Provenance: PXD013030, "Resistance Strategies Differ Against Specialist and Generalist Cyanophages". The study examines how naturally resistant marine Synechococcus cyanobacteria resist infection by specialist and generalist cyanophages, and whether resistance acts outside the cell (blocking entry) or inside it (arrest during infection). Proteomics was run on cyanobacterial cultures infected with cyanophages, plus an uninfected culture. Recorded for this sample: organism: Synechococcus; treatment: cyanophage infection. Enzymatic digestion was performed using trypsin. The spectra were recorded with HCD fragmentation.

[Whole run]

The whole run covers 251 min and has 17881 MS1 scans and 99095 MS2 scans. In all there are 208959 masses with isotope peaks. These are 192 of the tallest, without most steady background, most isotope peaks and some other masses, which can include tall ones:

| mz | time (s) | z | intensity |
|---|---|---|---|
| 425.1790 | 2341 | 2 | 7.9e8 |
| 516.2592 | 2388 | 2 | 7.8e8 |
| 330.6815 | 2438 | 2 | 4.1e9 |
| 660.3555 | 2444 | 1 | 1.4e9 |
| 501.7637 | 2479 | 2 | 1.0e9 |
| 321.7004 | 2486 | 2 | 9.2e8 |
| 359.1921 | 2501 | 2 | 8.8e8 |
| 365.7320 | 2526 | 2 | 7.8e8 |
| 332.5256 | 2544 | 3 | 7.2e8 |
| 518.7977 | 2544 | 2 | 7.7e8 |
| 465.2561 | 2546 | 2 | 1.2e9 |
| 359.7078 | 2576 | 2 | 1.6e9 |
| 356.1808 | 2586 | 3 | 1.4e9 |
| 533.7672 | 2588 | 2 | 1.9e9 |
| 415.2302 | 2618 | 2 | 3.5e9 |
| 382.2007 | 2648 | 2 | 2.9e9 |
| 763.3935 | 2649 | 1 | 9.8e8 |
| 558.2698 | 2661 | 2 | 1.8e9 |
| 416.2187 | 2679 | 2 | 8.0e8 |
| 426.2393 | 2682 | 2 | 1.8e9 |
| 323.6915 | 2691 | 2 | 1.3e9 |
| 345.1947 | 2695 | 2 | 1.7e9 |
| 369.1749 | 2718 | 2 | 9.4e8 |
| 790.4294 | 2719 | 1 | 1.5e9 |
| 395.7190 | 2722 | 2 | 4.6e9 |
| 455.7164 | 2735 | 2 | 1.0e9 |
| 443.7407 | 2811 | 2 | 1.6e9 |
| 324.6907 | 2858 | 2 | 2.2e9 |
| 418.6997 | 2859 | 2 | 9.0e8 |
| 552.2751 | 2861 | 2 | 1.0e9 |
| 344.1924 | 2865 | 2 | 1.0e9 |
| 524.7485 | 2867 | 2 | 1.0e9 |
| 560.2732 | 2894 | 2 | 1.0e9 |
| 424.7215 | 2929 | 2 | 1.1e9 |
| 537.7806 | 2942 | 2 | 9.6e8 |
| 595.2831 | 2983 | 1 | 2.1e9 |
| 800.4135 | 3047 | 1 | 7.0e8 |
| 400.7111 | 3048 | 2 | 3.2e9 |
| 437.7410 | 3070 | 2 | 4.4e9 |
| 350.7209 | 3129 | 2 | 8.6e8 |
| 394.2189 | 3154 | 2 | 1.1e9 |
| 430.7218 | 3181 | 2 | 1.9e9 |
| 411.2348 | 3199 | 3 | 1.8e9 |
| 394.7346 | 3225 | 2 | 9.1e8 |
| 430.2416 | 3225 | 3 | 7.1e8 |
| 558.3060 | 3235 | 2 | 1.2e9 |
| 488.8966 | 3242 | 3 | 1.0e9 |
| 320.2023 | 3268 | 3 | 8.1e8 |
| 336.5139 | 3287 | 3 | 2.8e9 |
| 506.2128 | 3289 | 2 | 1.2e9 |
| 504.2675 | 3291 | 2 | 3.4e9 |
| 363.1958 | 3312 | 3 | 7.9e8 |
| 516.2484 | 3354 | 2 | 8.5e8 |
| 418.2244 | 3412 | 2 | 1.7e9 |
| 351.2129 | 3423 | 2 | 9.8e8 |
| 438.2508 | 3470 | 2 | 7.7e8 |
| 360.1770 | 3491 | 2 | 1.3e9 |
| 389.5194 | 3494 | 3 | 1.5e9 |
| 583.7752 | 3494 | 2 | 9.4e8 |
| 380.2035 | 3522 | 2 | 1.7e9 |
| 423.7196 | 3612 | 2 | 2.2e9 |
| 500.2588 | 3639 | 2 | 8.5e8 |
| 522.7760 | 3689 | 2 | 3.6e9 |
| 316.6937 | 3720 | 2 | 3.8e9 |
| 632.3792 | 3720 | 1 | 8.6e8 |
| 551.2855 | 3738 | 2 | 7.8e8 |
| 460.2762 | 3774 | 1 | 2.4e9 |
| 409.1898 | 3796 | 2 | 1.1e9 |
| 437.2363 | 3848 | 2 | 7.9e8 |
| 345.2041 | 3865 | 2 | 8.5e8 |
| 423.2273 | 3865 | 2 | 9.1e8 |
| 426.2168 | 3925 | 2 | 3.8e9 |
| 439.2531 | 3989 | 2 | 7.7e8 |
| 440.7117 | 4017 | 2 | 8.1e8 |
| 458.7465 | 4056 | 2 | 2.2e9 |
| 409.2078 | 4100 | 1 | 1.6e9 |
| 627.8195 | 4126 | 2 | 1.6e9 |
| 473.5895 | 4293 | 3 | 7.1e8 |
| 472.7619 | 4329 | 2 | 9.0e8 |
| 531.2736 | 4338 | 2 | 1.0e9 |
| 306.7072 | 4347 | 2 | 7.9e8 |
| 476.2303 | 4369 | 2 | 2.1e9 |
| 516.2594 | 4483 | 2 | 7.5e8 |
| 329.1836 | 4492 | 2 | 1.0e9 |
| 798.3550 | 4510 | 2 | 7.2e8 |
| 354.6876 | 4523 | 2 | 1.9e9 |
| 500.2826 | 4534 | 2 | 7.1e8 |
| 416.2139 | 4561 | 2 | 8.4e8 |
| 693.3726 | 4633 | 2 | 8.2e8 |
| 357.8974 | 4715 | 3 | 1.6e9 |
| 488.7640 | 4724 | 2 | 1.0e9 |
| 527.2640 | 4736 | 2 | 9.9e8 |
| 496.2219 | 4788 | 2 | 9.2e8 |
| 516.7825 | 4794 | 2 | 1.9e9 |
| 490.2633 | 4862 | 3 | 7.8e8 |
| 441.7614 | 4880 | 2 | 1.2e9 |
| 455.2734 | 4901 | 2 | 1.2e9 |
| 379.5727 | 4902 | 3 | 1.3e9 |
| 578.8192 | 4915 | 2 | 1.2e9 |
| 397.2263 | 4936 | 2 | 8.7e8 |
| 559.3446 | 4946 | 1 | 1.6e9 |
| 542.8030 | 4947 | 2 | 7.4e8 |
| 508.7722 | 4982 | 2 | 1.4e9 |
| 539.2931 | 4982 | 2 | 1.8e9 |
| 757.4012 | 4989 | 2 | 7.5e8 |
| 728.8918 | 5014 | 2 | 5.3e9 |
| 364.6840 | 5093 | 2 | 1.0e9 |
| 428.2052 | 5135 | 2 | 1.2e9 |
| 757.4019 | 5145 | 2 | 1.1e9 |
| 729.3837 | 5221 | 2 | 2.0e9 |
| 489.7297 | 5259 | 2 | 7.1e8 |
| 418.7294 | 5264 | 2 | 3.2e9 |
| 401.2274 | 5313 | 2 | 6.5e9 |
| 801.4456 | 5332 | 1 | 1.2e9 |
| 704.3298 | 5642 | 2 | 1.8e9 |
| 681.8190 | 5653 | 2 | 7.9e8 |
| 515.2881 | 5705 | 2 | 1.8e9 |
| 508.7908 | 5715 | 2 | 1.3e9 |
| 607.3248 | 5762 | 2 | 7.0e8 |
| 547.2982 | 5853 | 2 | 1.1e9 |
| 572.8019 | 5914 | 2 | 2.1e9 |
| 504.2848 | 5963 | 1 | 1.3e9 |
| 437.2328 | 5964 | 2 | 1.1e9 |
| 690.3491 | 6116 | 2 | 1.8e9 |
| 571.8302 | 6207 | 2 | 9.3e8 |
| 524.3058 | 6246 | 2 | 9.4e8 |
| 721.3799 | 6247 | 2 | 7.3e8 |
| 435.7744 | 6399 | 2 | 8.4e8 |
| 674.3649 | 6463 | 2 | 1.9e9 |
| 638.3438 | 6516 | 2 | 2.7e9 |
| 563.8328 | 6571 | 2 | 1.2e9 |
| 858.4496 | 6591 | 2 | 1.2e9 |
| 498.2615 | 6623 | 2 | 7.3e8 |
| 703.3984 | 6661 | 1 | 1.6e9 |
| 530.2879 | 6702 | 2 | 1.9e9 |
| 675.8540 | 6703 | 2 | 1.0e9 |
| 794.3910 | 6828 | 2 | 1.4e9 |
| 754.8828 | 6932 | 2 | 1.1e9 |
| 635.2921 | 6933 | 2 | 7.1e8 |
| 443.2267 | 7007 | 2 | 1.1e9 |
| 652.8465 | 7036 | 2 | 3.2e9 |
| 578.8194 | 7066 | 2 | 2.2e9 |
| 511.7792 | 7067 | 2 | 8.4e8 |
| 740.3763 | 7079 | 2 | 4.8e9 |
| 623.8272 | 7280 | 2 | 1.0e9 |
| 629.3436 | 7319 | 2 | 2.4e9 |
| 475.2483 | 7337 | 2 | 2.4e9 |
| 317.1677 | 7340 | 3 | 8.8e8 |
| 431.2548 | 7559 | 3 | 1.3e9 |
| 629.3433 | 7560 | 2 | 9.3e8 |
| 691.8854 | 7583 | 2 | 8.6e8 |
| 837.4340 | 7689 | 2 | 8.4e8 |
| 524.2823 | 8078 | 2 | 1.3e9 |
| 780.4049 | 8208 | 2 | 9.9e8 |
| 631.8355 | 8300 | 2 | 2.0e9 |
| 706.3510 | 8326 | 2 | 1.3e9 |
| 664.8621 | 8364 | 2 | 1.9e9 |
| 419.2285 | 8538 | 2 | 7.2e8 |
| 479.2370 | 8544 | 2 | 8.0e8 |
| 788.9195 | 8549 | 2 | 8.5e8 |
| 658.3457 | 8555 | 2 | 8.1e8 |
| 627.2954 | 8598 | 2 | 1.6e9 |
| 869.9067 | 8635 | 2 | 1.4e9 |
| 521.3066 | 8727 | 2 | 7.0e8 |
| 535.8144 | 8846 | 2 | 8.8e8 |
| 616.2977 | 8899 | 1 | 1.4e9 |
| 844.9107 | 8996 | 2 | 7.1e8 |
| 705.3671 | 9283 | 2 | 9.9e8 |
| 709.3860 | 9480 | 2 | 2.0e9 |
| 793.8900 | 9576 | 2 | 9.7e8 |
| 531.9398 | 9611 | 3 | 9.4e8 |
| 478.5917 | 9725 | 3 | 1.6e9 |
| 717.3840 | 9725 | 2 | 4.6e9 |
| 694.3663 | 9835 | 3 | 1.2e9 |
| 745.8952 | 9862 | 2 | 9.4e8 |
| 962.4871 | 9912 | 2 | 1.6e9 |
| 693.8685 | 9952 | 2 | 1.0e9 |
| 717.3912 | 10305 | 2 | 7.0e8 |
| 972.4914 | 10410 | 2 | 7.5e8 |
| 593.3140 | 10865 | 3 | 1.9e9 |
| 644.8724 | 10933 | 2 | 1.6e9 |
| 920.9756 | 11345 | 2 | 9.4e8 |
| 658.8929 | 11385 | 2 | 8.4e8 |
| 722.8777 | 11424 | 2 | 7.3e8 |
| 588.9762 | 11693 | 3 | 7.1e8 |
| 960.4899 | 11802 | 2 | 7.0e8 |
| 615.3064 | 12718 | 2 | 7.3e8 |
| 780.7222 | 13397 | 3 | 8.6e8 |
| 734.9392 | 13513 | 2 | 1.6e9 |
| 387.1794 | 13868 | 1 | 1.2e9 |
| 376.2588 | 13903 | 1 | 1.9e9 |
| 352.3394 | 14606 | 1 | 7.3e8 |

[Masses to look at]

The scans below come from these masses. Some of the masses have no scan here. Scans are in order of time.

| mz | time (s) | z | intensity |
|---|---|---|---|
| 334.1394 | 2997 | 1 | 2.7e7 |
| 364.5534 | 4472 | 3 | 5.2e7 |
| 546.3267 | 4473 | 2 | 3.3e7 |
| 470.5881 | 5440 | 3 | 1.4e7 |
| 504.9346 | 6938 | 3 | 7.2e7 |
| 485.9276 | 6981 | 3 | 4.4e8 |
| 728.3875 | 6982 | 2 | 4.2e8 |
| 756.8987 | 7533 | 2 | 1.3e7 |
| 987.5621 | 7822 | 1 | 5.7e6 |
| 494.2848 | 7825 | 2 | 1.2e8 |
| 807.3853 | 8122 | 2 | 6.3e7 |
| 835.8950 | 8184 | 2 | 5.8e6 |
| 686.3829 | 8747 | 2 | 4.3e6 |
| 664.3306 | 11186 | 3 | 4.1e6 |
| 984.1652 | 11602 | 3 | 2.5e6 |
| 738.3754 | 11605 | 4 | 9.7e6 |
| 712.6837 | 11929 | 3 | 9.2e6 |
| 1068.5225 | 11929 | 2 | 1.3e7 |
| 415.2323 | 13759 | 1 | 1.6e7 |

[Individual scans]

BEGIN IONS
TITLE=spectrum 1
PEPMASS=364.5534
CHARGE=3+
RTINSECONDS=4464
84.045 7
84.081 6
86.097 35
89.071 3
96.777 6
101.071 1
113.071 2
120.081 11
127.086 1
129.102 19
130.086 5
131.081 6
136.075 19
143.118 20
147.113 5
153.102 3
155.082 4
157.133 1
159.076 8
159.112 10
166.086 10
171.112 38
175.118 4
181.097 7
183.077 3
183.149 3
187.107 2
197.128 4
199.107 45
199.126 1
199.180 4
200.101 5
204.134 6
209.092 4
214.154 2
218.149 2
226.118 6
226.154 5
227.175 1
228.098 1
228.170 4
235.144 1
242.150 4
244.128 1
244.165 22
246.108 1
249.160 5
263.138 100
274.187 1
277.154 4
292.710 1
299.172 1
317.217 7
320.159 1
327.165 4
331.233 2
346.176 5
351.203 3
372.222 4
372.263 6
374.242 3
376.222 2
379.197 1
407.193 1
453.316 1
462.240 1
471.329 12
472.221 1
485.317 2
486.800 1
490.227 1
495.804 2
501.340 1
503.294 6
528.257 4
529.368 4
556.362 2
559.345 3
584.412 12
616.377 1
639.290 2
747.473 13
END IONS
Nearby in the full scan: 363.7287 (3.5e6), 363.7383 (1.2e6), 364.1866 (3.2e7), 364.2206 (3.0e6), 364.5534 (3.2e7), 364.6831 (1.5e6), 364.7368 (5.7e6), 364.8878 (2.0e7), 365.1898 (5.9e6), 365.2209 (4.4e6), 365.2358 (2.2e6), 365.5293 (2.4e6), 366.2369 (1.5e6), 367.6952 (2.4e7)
Top candidate: TGSVYIVKPK, very high, 99%
Fragment annotation: 86.097 (Imm-L/I), 244.165 (y2), 136.075 (Imm-Y), 129.102 (y1-H2O), 747.473 (y6), 471.329 (y4), 584.412 (y5), 159.076 (b2), 372.263 (y3), 131.081 (a2), 84.081 (Imm-K-NH3), 226.118 (internal GSV-H2O), 147.113 (y1), 130.086 (y1-NH3), 226.154 (y2-H2O), 327.165 (b4-H2O), 374.242 (y6^2), 495.804 (y9^2), 376.222 (internal VYI), 486.800 (y9-H2O^2), 490.227 (b5-H2O), 244.128 (internal GSV), 228.098 (b3-H2O), 246.108 (b3), 292.710 (y5^2), 453.316 (y4-H2O), 407.193 (internal GSVY)

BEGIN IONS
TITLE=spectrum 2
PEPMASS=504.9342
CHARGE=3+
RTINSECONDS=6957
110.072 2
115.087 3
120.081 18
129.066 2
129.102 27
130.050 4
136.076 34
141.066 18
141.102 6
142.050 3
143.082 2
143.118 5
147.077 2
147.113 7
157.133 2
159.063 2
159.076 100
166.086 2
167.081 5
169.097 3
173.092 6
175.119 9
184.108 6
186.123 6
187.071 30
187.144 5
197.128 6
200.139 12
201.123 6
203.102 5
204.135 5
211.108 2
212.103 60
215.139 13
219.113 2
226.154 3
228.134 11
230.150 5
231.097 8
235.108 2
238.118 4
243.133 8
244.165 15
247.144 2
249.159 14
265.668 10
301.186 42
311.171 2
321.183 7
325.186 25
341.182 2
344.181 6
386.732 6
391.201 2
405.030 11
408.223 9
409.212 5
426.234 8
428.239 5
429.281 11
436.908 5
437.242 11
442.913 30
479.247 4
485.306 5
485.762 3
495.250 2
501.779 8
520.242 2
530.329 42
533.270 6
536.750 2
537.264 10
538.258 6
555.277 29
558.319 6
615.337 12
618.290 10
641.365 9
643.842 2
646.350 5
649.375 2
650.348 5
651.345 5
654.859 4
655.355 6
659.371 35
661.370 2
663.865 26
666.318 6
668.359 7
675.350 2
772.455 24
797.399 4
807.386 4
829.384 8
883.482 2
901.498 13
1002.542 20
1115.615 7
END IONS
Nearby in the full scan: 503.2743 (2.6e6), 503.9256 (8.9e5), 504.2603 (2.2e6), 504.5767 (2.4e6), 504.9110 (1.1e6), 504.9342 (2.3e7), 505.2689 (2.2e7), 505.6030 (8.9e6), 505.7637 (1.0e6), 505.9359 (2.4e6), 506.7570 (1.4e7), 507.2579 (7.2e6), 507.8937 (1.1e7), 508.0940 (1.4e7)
Top candidate: DAPNLTELETK[Carbamidomethyl]PK, moderate, 70%
Fragment annotation: 159.076 (a2), 530.329 (y4), 659.371 (y5), 442.913 (y11^3), 187.071 (b2), 555.277 (internal PNLTE), 129.102 (y1-H2O), 663.865 (y11^2), 325.186 (internal PNL), 772.455 (y6), 1002.542 (y8), 244.165 (y2), 901.498 (y7), 615.337 (y10^2), 429.281 (y3), 265.668 (y4^2), 641.365 (y5-H2O), 426.234 (internal PNLT), 501.779 (y8^2), 668.359 (internal PNLTEL), 321.183 (y5-H2O^2), 147.113 (y1), 655.355 (y11-NH3^2), 386.732 (y6^2), 344.181 (internal LTE), 558.319 (y9^2), 654.859 (y11-H2O^2), 226.154 (y2-H2O), 883.482 (y7-H2O)

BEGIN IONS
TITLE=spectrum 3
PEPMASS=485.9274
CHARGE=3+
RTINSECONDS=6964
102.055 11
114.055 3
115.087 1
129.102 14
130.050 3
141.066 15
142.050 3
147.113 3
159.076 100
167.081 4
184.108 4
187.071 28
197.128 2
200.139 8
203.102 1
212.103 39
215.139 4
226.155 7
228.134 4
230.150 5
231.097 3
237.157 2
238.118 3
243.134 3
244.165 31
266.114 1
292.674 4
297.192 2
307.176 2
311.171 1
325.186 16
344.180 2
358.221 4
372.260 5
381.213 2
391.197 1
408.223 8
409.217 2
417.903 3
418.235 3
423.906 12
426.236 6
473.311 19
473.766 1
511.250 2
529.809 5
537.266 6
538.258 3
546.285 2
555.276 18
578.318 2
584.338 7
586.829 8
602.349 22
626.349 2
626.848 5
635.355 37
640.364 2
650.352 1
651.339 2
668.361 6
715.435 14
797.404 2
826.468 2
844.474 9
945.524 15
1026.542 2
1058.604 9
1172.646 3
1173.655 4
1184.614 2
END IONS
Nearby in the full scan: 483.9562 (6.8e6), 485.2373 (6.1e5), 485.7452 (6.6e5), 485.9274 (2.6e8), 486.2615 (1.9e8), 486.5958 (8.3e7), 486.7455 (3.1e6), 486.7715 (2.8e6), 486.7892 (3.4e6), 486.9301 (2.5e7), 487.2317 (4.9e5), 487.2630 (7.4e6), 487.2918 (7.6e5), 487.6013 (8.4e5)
Top candidate: DAPNLTELETKPK, very high, 99%
Fragment annotation: 159.076 (a2), 212.103 (internal PN), 635.355 (y11^2), 244.165 (y2), 187.071 (b2), 602.349 (y5), 473.311 (y4), 555.276 (internal PNLTE), 325.186 (internal PNL), 945.524 (y8), 129.102 (y1-H2O), 715.435 (y6), 423.906 (y11^3), 102.055 (Imm-E), 1058.604 (y9), 844.474 (y7), 200.139 (internal NL-CO), 586.829 (y10^2), 226.155 (y2-H2O), 584.338 (y5-H2O), 668.361 (internal PNLTEL), 426.236 (internal PNLT), 372.260 (y3), 230.150 (internal TK), 626.848 (y11-NH3^2), 529.809 (y9^2), 184.108 (internal PN-CO), 358.221 (y6^2), 1173.655 (y10 M+1), 215.139 (internal LT), 228.134 (internal NL), 292.674 (y5-H2O^2), 231.097 (internal TE), 1172.646 (y10), 147.113 (y1), 243.134 (internal EL), 237.157 (y4^2), 626.349 (y11-H2O^2), 344.180 (internal LTE), 511.250 (b5), 197.128 (internal LT-H2O), 578.318 (y10-NH3^2), 826.468 (y7-H2O), 266.114 (b3-H2O), 203.102 (internal TE-CO)

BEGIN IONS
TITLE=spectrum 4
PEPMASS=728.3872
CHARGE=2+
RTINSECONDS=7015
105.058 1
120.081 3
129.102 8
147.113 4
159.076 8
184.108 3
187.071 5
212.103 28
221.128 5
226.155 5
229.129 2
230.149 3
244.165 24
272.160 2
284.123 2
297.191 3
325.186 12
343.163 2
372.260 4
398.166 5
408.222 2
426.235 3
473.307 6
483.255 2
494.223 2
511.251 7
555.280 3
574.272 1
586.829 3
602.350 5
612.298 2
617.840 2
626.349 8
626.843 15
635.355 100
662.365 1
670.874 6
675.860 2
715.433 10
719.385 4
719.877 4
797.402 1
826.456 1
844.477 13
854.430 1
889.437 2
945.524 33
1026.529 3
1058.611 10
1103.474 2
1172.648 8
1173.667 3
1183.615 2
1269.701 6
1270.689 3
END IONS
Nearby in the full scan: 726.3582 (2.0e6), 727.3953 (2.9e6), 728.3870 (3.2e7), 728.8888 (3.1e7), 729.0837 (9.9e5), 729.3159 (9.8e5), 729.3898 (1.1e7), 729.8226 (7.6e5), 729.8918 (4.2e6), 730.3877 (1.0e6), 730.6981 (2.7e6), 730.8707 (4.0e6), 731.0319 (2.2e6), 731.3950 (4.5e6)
The same neutral mass as scan 3, at another charge. The peaks in common include that scan's y5, y6, y7, y8, y9, y10, y10^2 and y11^2.
Top candidate: DAPNLTELETKPK, very high, 99%
Fragment annotation: 635.355 (y11^2), 945.524 (y8), 212.103 (internal PN), 244.165 (y2), 626.843 (y11-NH3^2), 844.477 (y7), 325.186 (internal PNL), 1058.611 (y9), 715.433 (y6), 159.076 (a2), 1172.648 (y10), 129.102 (y1-H2O), 626.349 (y11-H2O^2), 511.251 (b5), 473.307 (y4), 1269.701 (y11), 670.874 (y12^2), 398.166 (b4), 602.350 (y5), 226.155 (y2-H2O), 187.071 (b2), 719.877 (precursor-NH3^2), 372.260 (y3), 719.385 (precursor-H2O^2), 147.113 (y1), 426.235 (internal PNLT), 555.280 (internal PNLTE), 586.829 (y10^2), 184.108 (internal PN-CO), 230.149 (internal TK), 483.255 (a5), 494.223 (b5-NH3), 612.298 (b6), 284.123 (b3), 854.430 (b8), 662.365 (y12-NH3^2)

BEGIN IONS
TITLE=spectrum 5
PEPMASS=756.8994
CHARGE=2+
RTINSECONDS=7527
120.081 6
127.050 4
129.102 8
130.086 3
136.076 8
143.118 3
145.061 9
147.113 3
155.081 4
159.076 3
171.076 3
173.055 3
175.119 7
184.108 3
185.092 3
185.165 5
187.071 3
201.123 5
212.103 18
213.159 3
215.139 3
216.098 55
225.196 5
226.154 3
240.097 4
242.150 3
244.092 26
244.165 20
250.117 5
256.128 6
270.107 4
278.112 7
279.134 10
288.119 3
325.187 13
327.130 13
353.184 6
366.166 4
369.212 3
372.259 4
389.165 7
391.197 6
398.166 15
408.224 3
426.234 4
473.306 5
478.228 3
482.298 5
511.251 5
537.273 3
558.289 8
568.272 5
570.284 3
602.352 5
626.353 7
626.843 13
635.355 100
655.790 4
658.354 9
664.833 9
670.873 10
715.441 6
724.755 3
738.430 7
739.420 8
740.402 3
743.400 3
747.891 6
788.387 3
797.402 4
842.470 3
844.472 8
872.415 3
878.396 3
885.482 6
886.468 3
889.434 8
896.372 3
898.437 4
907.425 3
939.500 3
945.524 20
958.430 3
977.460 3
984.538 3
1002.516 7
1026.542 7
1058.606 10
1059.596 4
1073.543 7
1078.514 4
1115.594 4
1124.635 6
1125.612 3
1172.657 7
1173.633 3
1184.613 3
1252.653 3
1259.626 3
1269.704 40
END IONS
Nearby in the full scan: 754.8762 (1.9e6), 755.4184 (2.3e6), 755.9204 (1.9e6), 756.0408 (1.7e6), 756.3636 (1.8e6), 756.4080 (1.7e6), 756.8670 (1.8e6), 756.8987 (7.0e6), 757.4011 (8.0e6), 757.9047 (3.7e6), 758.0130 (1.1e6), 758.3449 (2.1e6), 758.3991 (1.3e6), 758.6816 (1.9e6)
Against scan 3, this peptide measures about 57.02 Da heavier. Recurring here: scan 3's y4, y5, y6, y7, y8, y9, y10 and y11^2. Moved by the same mass: that scan's b2 to 244.092, b5 to 568.272.
Top candidate: [Carbamidomethyl]-DAPNLTELETKPK, moderate, 80% / D[Carbamidomethyl]APNLTELETKPK, very low, 10%
Positional isomers that this scan does not fully resolve.
Fragment annotation, assuming the first: 635.355 (y11^2), 216.098 (a2), 1269.704 (y11), 244.092 (b2), 945.524 (y8), 244.165 (y2), 212.103 (internal PN), 325.187 (internal PNL), 626.843 (y11-NH3^2), 1058.606 (y9), 670.873 (y12^2), 145.061 (a1), 844.472 (y7), 129.102 (y1-H2O), 626.353 (y11-H2O^2), 1172.657 (y10), 715.441 (y6), 747.891 (precursor-H2O^2), 473.306 (y4), 602.352 (y5), 568.272 (b5), 372.259 (y3), 426.234 (internal PNLT), 130.086 (y1-NH3), 215.139 (internal LT), 147.113 (y1), 184.108 (internal PN-CO), 226.154 (y2-H2O), 173.055 (b1)

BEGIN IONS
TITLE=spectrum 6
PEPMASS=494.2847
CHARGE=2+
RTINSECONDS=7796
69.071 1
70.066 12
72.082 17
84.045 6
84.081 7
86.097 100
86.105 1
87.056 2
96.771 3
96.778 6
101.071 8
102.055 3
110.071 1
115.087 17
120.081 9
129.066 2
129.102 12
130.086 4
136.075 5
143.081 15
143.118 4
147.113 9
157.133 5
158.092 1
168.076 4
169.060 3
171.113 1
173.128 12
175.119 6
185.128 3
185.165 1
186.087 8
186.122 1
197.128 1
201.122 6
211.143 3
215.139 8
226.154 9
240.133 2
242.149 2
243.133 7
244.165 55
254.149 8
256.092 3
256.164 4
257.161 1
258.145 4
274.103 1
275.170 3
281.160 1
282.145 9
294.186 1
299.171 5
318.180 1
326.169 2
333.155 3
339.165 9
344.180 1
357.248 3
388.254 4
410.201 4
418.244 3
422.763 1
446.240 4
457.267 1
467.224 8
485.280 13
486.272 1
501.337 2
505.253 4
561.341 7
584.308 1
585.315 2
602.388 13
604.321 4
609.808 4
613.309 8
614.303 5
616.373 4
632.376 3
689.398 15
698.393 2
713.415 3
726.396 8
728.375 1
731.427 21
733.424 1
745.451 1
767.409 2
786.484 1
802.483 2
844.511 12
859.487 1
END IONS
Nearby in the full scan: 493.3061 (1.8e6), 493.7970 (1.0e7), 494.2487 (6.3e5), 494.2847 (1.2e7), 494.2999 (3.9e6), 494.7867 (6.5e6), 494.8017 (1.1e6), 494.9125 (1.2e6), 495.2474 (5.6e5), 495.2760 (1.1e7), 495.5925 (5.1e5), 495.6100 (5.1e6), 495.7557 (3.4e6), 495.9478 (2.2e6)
Top candidate: QGIGAGFIPK, very high, 99%
Fragment annotation: 86.097 (Imm-L/I), 244.165 (y2), 689.398 (y7), 485.280 (precursor-H2O^2), 129.102 (y1-H2O), 70.066 (Imm-P), 226.154 (y2-H2O), 282.145 (b3-NH3), 147.113 (y1), 120.081 (Imm-F), 339.165 (b4-NH3), 726.396 (b8-H2O), 101.071 (a1), 613.309 (b7-H2O), 186.087 (b2), 467.224 (b6-NH3), 561.341 (y5), 84.081 (Imm-K-NH3), 84.045 (Imm-Q-NH3), 299.171 (b3), 168.076 (b2-H2O), 410.201 (b5-NH3), 130.086 (y1-NH3), 143.118 (internal GI-CO), 357.248 (y3), 333.155 (internal GAGF), 211.143 (internal IP), 632.376 (y6), 169.060 (b2-NH3), 802.483 (y8), 242.149 (internal IGA), 129.066 (internal GA), 171.113 (internal GI), 318.180 (internal GFI), 281.160 (b3-H2O), 158.092 (a2)

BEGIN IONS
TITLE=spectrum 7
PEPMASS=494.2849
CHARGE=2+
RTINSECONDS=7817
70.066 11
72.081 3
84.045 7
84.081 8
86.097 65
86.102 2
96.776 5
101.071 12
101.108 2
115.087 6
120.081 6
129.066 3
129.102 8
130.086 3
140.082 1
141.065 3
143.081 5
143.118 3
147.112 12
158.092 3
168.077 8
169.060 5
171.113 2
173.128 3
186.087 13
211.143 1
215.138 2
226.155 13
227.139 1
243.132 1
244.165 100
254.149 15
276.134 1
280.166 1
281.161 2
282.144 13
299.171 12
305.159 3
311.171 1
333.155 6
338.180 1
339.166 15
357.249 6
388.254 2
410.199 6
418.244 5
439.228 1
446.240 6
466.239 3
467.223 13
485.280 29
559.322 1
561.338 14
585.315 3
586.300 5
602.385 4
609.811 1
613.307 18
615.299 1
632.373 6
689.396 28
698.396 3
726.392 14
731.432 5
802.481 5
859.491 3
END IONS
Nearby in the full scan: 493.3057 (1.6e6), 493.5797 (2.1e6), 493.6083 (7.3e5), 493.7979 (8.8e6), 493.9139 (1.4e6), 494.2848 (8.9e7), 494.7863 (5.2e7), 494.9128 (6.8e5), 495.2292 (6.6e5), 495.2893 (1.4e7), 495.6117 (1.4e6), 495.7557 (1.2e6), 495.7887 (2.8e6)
The same precursor as scan 6 and at about the same time. Shared peaks include that scan's b3, y1, y2, y3, y5, y6, y7 and y8.
Top candidate: QGIGAGFIPK, very high, 99%
Fragment annotation: 244.165 (y2), 86.097 (Imm-L/I), 485.280 (precursor-H2O^2), 689.396 (y7), 613.307 (b7-H2O), 339.166 (b4-NH3), 561.338 (y5), 726.392 (b8-H2O), 186.087 (b2), 467.223 (b6-NH3), 282.144 (b3-NH3), 226.155 (y2-H2O), 147.112 (y1), 101.071 (a1), 299.171 (b3), 70.066 (Imm-P), 168.077 (b2-H2O), 129.102 (y1-H2O), 84.081 (Imm-K-NH3), 84.045 (Imm-Q-NH3), 632.373 (y6), 410.199 (b5-NH3), 120.081 (Imm-F), 357.249 (y3), 333.155 (internal GAGF), 169.060 (b2-NH3), 802.481 (y8), 158.092 (a2), 466.239 (b6-H2O), 143.118 (internal GI-CO), 129.066 (internal GA), 130.086 (y1-NH3), 281.161 (b3-H2O), 171.113 (internal GI), 101.108 (Imm-K), 211.143 (internal IP), 338.180 (b4-H2O), 227.139 (y2-NH3), 276.134 (internal AGF)

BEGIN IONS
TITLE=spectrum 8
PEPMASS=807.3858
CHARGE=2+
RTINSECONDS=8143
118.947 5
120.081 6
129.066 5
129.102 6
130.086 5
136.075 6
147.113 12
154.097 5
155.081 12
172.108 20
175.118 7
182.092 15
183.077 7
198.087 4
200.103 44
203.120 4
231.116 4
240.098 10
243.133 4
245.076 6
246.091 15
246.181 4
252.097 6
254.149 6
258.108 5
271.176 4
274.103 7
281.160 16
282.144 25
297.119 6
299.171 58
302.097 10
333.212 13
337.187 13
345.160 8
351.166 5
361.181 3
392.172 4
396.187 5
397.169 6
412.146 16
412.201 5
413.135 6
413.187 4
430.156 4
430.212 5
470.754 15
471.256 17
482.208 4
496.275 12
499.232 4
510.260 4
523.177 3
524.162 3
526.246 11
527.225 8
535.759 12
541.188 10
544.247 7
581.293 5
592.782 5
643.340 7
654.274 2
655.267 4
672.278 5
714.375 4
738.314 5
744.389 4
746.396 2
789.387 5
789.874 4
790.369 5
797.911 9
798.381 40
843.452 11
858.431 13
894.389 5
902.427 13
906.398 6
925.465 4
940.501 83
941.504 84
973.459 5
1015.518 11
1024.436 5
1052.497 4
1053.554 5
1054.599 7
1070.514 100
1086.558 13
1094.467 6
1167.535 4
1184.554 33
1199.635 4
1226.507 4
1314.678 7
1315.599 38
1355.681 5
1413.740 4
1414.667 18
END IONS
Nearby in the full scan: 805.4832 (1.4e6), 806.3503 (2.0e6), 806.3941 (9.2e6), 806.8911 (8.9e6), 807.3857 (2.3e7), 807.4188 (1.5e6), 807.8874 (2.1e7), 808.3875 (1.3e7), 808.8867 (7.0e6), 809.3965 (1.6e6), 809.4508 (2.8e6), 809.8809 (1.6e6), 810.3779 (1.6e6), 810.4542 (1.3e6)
Top candidate: QAVMNPDNTFYSVK, very high, 99%
Fragment annotation: 1070.514 (y9), 299.171 (b3), 200.103 (b2), 798.381 (precursor-H2O^2), 1315.599 (y11), 1184.554 (y10), 282.144 (b3-NH3), 172.108 (a2), 1414.667 (y12), 281.160 (b3-H2O), 182.092 (b2-H2O), 246.091 (internal MN), 333.212 (y3), 858.431 (y7), 535.759 (y9^2), 496.275 (y4), 147.113 (y1), 526.246 (b5-H2O), 527.225 (b5-NH3), 345.160 (internal VMN), 643.340 (y5), 544.247 (b5), 183.077 (b2-NH3), 129.102 (y1-H2O), 136.075 (Imm-Y), 120.081 (Imm-F), 973.459 (y8), 430.212 (b4), 738.314 (b7-H2O), 412.201 (b4-H2O), 130.086 (y1-NH3), 592.782 (y10^2), 744.389 (y6), 271.176 (a3), 246.181 (y2), 203.120 (internal VM-CO), 413.187 (b4-NH3), 1167.535 (y10-NH3), 231.116 (internal VM), 1052.497 (y9-H2O)
Probable co-eluting peptide: EQGDELPPGANMVVR (2+), giving 175.118 (y1), 258.108 (b2), 430.156 (b4), 672.278 (b6), 746.396 (y7), 843.452 (y8), 940.501 (y9)

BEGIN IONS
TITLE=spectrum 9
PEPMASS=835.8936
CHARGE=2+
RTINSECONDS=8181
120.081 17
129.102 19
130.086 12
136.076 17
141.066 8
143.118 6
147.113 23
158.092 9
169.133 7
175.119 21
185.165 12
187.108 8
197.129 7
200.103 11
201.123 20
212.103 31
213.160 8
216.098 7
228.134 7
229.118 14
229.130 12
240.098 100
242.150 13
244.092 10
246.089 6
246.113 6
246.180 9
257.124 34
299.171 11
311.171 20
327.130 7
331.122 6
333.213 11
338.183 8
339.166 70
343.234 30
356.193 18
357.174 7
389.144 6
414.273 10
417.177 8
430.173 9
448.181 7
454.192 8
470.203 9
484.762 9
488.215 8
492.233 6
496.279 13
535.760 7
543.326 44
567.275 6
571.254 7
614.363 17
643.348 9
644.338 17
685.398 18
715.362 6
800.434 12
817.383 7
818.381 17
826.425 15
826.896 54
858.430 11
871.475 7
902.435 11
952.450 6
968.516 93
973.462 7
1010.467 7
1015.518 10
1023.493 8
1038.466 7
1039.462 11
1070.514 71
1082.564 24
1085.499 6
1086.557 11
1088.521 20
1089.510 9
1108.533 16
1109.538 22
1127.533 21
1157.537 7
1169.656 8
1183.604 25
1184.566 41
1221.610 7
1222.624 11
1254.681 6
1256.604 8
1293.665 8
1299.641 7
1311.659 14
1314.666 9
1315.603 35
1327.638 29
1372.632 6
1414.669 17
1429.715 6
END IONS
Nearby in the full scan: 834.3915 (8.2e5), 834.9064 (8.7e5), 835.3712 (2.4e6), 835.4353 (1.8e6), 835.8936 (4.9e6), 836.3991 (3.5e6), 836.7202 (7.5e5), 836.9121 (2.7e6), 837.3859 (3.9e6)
Top candidate: no confident match

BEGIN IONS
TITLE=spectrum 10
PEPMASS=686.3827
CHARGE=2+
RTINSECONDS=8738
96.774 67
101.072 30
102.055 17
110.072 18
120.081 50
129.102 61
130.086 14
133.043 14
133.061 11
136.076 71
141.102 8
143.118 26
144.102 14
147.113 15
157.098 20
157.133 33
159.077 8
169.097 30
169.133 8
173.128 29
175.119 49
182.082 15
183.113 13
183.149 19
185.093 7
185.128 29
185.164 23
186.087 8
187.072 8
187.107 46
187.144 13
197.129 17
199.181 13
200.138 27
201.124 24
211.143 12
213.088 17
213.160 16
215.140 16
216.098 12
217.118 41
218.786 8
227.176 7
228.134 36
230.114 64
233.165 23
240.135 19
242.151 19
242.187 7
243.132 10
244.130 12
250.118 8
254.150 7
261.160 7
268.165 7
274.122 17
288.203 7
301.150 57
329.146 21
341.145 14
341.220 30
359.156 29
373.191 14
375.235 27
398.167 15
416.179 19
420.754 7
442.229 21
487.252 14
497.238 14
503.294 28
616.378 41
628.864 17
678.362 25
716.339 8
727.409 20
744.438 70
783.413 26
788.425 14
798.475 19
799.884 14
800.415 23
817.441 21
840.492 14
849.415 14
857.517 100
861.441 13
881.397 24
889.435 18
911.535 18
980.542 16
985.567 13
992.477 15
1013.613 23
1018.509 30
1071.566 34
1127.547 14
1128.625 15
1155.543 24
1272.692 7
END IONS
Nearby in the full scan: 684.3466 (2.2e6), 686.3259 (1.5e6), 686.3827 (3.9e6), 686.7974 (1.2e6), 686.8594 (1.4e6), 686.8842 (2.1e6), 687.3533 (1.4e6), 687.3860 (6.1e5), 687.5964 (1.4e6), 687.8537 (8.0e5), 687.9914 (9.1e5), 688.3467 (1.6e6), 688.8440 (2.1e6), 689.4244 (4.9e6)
Top candidate: VGSDGVLQLQSIR, very high, 99%
Fragment annotation: 857.517 (y7), 744.438 (y6), 129.102 (a2), 175.119 (y1), 616.378 (y5), 341.220 (internal VLQ), 101.072 (Imm-Q), 359.156 (b4), 503.294 (y4), 375.235 (y3), 1013.613 (y9), 727.409 (y6-NH3), 157.098 (b2), 416.179 (b5), 398.167 (b5-H2O), 840.492 (y7-NH3), 497.238 (b6-H2O), 341.145 (b4-H2O), 244.130 (b3), 420.754 (y7-NH3^2), 288.203 (y2), 1272.692 (y12)

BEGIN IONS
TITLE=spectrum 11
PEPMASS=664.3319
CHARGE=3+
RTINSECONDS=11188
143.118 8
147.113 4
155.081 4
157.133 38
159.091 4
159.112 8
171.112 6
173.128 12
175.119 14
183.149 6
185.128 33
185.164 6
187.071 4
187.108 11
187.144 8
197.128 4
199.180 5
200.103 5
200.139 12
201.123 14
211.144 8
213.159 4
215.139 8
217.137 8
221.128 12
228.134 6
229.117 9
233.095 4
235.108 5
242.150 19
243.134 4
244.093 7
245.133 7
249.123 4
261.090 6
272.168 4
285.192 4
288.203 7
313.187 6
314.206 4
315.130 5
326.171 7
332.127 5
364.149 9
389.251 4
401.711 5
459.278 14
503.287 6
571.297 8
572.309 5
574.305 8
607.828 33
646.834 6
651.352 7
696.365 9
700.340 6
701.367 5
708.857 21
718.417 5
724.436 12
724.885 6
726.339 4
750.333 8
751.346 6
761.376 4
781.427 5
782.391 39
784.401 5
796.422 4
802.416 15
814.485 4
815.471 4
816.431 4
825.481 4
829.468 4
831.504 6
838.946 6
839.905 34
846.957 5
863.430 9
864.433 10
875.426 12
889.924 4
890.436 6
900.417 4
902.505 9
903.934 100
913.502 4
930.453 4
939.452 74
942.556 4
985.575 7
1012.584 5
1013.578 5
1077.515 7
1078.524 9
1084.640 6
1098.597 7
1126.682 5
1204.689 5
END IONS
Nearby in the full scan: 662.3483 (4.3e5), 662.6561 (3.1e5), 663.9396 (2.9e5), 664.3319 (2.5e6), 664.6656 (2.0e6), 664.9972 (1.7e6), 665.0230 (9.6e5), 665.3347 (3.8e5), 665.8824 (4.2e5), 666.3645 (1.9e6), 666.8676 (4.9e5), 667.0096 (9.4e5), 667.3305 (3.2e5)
Top candidate: IAGADFSDALLDLDDQRR, very high, 99%
Fragment annotation: 903.934 (y16^2), 939.452 (y17^2), 782.391 (y13^2), 157.133 (a2), 839.905 (y14^2), 185.128 (b2), 607.828 (y10^2), 708.857 (y12^2), 242.150 (b3), 802.416 (y6), 175.119 (y1), 459.278 (y3), 201.123 (internal LD-CO), 875.426 (y15^2), 229.117 (internal LD), 574.305 (y4), 244.093 (internal DQ), 313.187 (b4), 700.340 (y12-NH3^2), 572.309 (y9^2), 784.401 (y6-H2O), 235.108 (internal FS), 315.130 (internal AGAD), 401.711 (y6^2), 200.103 (internal AGA), 930.453 (y17-H2O^2), 285.192 (a4), 187.071 (internal AD), 900.417 (y7-NH3)

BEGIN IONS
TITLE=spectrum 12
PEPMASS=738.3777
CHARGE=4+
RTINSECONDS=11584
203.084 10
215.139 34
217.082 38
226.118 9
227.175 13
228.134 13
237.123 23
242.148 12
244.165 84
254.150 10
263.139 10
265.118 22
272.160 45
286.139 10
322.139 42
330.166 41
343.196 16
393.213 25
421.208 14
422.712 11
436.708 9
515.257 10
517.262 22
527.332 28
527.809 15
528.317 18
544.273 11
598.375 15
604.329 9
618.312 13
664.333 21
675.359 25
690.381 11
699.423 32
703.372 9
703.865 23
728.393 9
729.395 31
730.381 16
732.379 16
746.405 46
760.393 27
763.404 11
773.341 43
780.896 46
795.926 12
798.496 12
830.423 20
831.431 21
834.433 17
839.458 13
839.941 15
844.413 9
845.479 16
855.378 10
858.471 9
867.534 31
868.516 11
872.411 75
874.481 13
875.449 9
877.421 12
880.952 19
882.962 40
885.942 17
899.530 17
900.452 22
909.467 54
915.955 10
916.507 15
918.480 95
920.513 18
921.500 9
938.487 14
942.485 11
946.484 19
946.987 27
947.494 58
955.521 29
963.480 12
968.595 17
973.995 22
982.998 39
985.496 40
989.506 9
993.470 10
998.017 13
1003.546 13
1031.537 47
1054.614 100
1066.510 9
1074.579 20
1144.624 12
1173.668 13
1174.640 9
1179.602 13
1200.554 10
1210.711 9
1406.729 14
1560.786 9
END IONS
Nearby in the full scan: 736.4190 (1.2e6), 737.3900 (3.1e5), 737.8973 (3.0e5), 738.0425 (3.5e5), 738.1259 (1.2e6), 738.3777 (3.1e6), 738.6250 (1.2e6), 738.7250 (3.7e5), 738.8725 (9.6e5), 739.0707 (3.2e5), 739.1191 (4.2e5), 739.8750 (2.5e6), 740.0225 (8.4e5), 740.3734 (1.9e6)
Top candidate: KQTGEDNVLFGTVTNGDVAEAIQDATKK as its M+1 isotope, high, 90%
Fragment annotation: 872.411 (b8), 909.467 (y18^2), 780.896 (y15^2), 773.341 (b7), 985.496 (b9), 982.998 (y19^2), 900.452 (y18-H2O^2), 830.423 (y16^2), 1074.579 (y10), 880.952 (y17^2), 730.381 (y14^2), 1003.546 (y9), 690.381 (y6), 544.273 (b5), 286.139 (internal DVA), 855.378 (b8-NH3), 436.708 (b8^2), 844.413 (a8), 1560.786 (y15)

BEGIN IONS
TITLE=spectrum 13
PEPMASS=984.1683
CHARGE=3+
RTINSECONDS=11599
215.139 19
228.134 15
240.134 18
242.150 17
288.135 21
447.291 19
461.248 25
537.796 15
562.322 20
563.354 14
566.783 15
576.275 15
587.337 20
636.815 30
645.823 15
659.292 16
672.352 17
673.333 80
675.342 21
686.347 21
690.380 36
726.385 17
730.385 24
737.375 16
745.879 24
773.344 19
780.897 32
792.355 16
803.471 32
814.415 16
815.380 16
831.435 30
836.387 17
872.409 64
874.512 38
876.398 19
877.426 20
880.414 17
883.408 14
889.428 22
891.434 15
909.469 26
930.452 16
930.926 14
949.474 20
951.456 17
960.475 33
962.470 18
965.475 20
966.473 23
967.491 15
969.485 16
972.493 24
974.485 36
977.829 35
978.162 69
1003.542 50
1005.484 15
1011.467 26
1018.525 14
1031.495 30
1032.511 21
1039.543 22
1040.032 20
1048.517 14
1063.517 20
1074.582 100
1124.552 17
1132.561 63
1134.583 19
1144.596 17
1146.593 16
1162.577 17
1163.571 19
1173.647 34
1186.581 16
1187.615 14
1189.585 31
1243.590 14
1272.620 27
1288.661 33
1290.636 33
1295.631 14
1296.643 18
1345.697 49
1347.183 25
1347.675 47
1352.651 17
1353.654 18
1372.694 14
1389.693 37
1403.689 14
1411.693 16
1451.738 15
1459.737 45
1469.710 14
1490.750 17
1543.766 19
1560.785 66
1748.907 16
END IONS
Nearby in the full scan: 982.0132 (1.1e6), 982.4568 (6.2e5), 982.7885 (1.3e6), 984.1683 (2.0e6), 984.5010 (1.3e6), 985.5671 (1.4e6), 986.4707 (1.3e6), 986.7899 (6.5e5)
Top candidate: KQTGEDNVLFGTVTNGDVAEAIQDATKK as its M+1 isotope, very high, 99%
Fragment annotation: 1074.582 (y10), 978.162 (precursor-NH3^3), 1560.785 (y15), 872.409 (b8), 1132.561 (b10), 1003.542 (y9), 1345.697 (y13), 1347.675 (y26^2 M+1), 1459.737 (y14), 874.512 (y8), 1389.693 (b13), 974.485 (y19-NH3^2), 690.380 (y6), 977.829 (precursor-H2O^3), 1173.647 (y11), 1288.661 (y12), 1290.636 (b12), 780.897 (y15^2), 803.471 (y7), 1189.585 (b11), 636.815 (b12-H2O^2), 1272.620 (b12-H2O), 909.469 (y18^2), 1347.183 (y26^2), 745.879 (b14^2), 730.385 (y14^2), 1039.543 (y20^2), 686.347 (b13-H2O^2), 965.475 (b19-NH3^2), 587.337 (y11^2), 562.322 (y5), 1543.766 (y15-NH3), 773.344 (b7), 447.291 (y4), 1296.643 (y25^2), 240.134 (b2-NH3), 880.414 (b17-NH3^2), 1490.750 (b14), 242.150 (internal IQ), 737.375 (b14-NH3^2), 659.292 (b6), 967.491 (b9-H2O), 566.783 (b10^2), 645.823 (b12^2), 537.796 (y10^2), 1243.590 (b24-NH3^2), 1372.694 (b13-NH3)

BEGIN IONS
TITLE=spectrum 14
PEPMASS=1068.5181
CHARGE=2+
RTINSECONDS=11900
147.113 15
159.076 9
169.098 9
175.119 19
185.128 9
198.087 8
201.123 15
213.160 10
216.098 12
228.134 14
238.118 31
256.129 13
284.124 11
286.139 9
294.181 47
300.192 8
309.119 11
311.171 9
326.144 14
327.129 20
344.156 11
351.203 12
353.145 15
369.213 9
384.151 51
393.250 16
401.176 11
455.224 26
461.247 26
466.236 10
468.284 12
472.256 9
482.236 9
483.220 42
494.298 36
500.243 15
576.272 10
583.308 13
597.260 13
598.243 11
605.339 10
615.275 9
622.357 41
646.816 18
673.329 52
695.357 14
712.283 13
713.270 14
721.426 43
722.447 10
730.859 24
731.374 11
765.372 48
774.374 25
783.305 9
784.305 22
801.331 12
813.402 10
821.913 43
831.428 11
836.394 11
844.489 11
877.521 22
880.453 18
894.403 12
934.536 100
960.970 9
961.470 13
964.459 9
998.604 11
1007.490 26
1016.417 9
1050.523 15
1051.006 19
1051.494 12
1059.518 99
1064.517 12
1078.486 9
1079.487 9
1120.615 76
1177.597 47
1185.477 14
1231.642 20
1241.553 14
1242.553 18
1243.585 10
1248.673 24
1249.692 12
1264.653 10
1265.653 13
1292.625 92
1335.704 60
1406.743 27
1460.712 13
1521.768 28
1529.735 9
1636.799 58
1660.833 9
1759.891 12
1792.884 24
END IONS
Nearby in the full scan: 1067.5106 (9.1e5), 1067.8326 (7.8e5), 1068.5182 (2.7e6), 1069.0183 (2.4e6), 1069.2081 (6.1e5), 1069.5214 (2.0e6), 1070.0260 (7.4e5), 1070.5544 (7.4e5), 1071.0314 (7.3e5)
Top candidate: QSQGVDDASQWGGVVQTVFK, very high, 99%
Fragment annotation: 934.536 (y9), 1059.518 (precursor-H2O^2), 1120.615 (y10), 1335.704 (y12), 1636.799 (y15), 384.151 (b4-NH3), 294.181 (y2), 721.426 (y6), 483.220 (b5-NH3), 622.357 (y5), 494.298 (y4), 1521.768 (y14), 1406.743 (y13), 1248.673 (y11), 1792.884 (y17), 784.305 (b8-NH3), 877.521 (y8), 1231.642 (y11-NH3), 327.129 (b3-NH3), 393.250 (y3), 201.123 (internal TV), 147.113 (y1), 500.243 (b5), 713.270 (b7-NH3), 695.357 (y13-NH3^2), 228.134 (internal VQ), 1185.477 (b11-NH3), 326.144 (b3-H2O), 712.283 (b7-H2O), 597.260 (b6-H2O), 961.470 (y18^2 M+1), 216.098 (b2), 801.331 (b8), 598.243 (b6-NH3), 401.176 (b4), 344.156 (b3), 159.076 (internal AS), 615.275 (b6), 960.970 (y18^2), 482.236 (b5-H2O), 198.087 (b2-H2O)

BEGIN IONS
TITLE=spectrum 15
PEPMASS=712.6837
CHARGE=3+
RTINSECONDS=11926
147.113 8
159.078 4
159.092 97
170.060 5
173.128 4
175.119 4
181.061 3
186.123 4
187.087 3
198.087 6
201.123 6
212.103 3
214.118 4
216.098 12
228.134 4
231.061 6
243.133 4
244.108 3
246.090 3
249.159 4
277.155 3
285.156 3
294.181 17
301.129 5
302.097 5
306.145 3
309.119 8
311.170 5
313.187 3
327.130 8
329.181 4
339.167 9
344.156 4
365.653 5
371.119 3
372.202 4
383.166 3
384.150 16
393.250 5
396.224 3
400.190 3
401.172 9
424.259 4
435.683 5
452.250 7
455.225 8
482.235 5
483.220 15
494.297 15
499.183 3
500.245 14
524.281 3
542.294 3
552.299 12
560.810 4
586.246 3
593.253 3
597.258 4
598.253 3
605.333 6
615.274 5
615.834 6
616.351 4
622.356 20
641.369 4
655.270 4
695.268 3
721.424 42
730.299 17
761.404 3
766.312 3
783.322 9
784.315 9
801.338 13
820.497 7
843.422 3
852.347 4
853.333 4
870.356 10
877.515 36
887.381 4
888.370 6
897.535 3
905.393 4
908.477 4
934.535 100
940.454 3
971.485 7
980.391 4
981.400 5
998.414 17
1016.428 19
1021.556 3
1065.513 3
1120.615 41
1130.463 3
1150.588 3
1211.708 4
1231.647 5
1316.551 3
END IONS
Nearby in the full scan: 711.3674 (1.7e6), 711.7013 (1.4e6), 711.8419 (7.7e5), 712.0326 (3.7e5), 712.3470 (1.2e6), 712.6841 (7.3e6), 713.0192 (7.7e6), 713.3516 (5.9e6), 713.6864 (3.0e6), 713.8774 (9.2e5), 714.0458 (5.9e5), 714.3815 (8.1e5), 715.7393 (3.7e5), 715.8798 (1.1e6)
Same neutral mass as scan 14, at another charge and at about the same time. Shared peaks include that scan's y2, y3, y4, y5, y6, y8, y9 and y10.
Top candidate: QSQGVDDASQWGGVVQTVFK, very high, 99%
Fragment annotation: 934.535 (y9), 159.092 (Imm-W), 721.424 (y6), 1120.615 (y10), 877.515 (y8), 622.356 (y5), 1016.428 (b10), 998.414 (b10-H2O), 730.299 (b7), 294.181 (y2), 384.150 (b4-NH3), 494.297 (y4), 483.220 (b5-NH3), 500.245 (b5), 801.338 (b8), 552.299 (y10-NH3^2), 216.098 (b2), 870.356 (b9-H2O), 783.322 (b8-H2O), 784.315 (b8-NH3), 147.113 (y1), 327.130 (b3-NH3), 820.497 (y7), 231.061 (internal DD), 615.834 (y11-H2O^2), 605.333 (y5-NH3), 201.123 (internal TV), 888.370 (b9), 198.087 (b2-H2O), 311.170 (internal VQT-H2O), 393.250 (y3), 482.235 (b5-H2O), 301.129 (internal WGG), 1231.647 (y11-NH3), 615.274 (b6), 302.097 (internal DDA), 228.134 (internal VQ), 159.078 (internal AS), 597.258 (b6-H2O), 214.118 (internal GGV), 344.156 (b3), 560.810 (y10^2), 329.181 (internal VQT), 173.128 (internal TV-CO), 598.253 (b6-NH3), 313.187 (internal GGVV), 1316.551 (b13), 383.166 (b4-H2O), 244.108 (internal WG), 277.155 (y2-NH3), 285.156 (internal QGV)

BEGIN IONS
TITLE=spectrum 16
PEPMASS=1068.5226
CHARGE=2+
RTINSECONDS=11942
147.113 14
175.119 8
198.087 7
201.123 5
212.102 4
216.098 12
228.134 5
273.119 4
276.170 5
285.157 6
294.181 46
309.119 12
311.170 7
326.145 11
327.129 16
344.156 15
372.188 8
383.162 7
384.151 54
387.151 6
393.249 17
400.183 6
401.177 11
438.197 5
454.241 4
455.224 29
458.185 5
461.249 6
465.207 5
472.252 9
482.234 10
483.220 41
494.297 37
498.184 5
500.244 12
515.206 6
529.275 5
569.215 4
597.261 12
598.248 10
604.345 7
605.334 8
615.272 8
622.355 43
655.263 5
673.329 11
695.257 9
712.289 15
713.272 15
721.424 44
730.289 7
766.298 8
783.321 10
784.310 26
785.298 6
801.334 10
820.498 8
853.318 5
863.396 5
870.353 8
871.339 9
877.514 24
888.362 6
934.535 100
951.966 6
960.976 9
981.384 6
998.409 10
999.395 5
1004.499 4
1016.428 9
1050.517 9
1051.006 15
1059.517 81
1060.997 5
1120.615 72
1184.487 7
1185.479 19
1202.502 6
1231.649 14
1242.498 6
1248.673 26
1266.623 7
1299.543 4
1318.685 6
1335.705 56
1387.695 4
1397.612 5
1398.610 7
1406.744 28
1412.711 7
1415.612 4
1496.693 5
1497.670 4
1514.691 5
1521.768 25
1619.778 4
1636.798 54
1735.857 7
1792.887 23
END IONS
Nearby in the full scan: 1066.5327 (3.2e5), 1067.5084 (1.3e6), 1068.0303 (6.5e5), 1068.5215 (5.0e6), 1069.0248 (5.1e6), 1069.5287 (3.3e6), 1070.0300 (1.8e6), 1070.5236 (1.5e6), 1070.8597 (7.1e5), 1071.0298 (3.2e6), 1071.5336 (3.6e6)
Same neutral mass as scan 15, in a different charge state and at about the same time. Recurring here: that scan's y3, y4, y5, y6, y7, y8, y9 and y10.
Top candidate: QSQGVDDASQWGGVVQTVFK, very high, 99%
Fragment annotation: 934.535 (y9), 1059.517 (precursor-H2O^2), 1120.615 (y10), 1335.705 (y12), 384.151 (b4-NH3), 1636.798 (y15), 294.181 (y2), 721.424 (y6), 622.355 (y5), 483.220 (b5-NH3), 494.297 (y4), 1406.744 (y13), 1248.673 (y11), 784.310 (b8-NH3), 1521.768 (y14), 877.514 (y8), 1792.887 (y17), 1185.479 (b11-NH3), 393.249 (y3), 327.129 (b3-NH3), 712.289 (b7-H2O), 344.156 (b3), 713.272 (b7-NH3), 1231.649 (y11-NH3), 147.113 (y1), 500.244 (b5), 597.261 (b6-H2O), 216.098 (b2), 401.177 (b4), 326.145 (b3-H2O), 998.409 (b10-H2O), 482.234 (b5-H2O), 783.321 (b8-H2O), 801.334 (b8), 598.248 (b6-NH3), 871.339 (b9-NH3), 472.252 (a5), 1016.428 (b10), 960.976 (y18^2), 615.272 (b6), 870.353 (b9-H2O), 605.334 (y5-NH3), 820.498 (y7), 372.188 (internal SQGV), 1735.857 (y16), 1184.487 (b11-H2O), 1398.610 (b14-H2O M+1), 604.345 (y5-H2O), 198.087 (b2-H2O), 400.183 (internal QGVD), 1202.502 (b11), 285.157 (internal QGV), 387.151 (internal GVDD), 1318.685 (y12-NH3), 888.362 (b9), 951.966 (y18-H2O^2), 1242.498 (b12-NH3), 1514.691 (b15), 276.170 (y2-H2O), 1397.612 (b14-H2O), 201.123 (internal TV), 228.134 (internal VQ), 999.395 (b10-NH3), 1619.778 (y15-NH3), 1004.499 (y19^2), 1497.670 (b15-NH3), 273.119 (internal SQG), 1415.612 (b14)

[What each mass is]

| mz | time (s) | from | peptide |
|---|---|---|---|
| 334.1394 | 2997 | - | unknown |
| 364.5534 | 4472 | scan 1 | TGSVYIVKPK |
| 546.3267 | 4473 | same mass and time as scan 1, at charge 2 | TGSVYIVKPK |
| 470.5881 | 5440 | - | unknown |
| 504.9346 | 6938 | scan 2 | DAPNLTELETK[Carbamidomethyl]PK (uncertain) |
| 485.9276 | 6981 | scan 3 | DAPNLTELETKPK |
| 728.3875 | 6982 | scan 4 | DAPNLTELETKPK |
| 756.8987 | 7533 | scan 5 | [Carbamidomethyl]-DAPNLTELETKPK (site uncertain) |
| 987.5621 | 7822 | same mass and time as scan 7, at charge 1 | QGIGAGFIPK |
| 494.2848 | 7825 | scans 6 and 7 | QGIGAGFIPK |
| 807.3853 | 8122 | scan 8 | QAVMNPDNTFYSVK |
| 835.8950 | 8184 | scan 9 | unknown |
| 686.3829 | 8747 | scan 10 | VGSDGVLQLQSIR |
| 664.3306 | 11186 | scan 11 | IAGADFSDALLDLDDQRR |
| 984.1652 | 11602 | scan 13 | KQTGEDNVLFGTVTNGDVAEAIQDATKK as its M+1 isotope |
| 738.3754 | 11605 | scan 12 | KQTGEDNVLFGTVTNGDVAEAIQDATKK as its M+1 isotope |
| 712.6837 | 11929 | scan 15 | QSQGVDDASQWGGVVQTVFK |
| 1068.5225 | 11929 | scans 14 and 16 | QSQGVDDASQWGGVVQTVFK |
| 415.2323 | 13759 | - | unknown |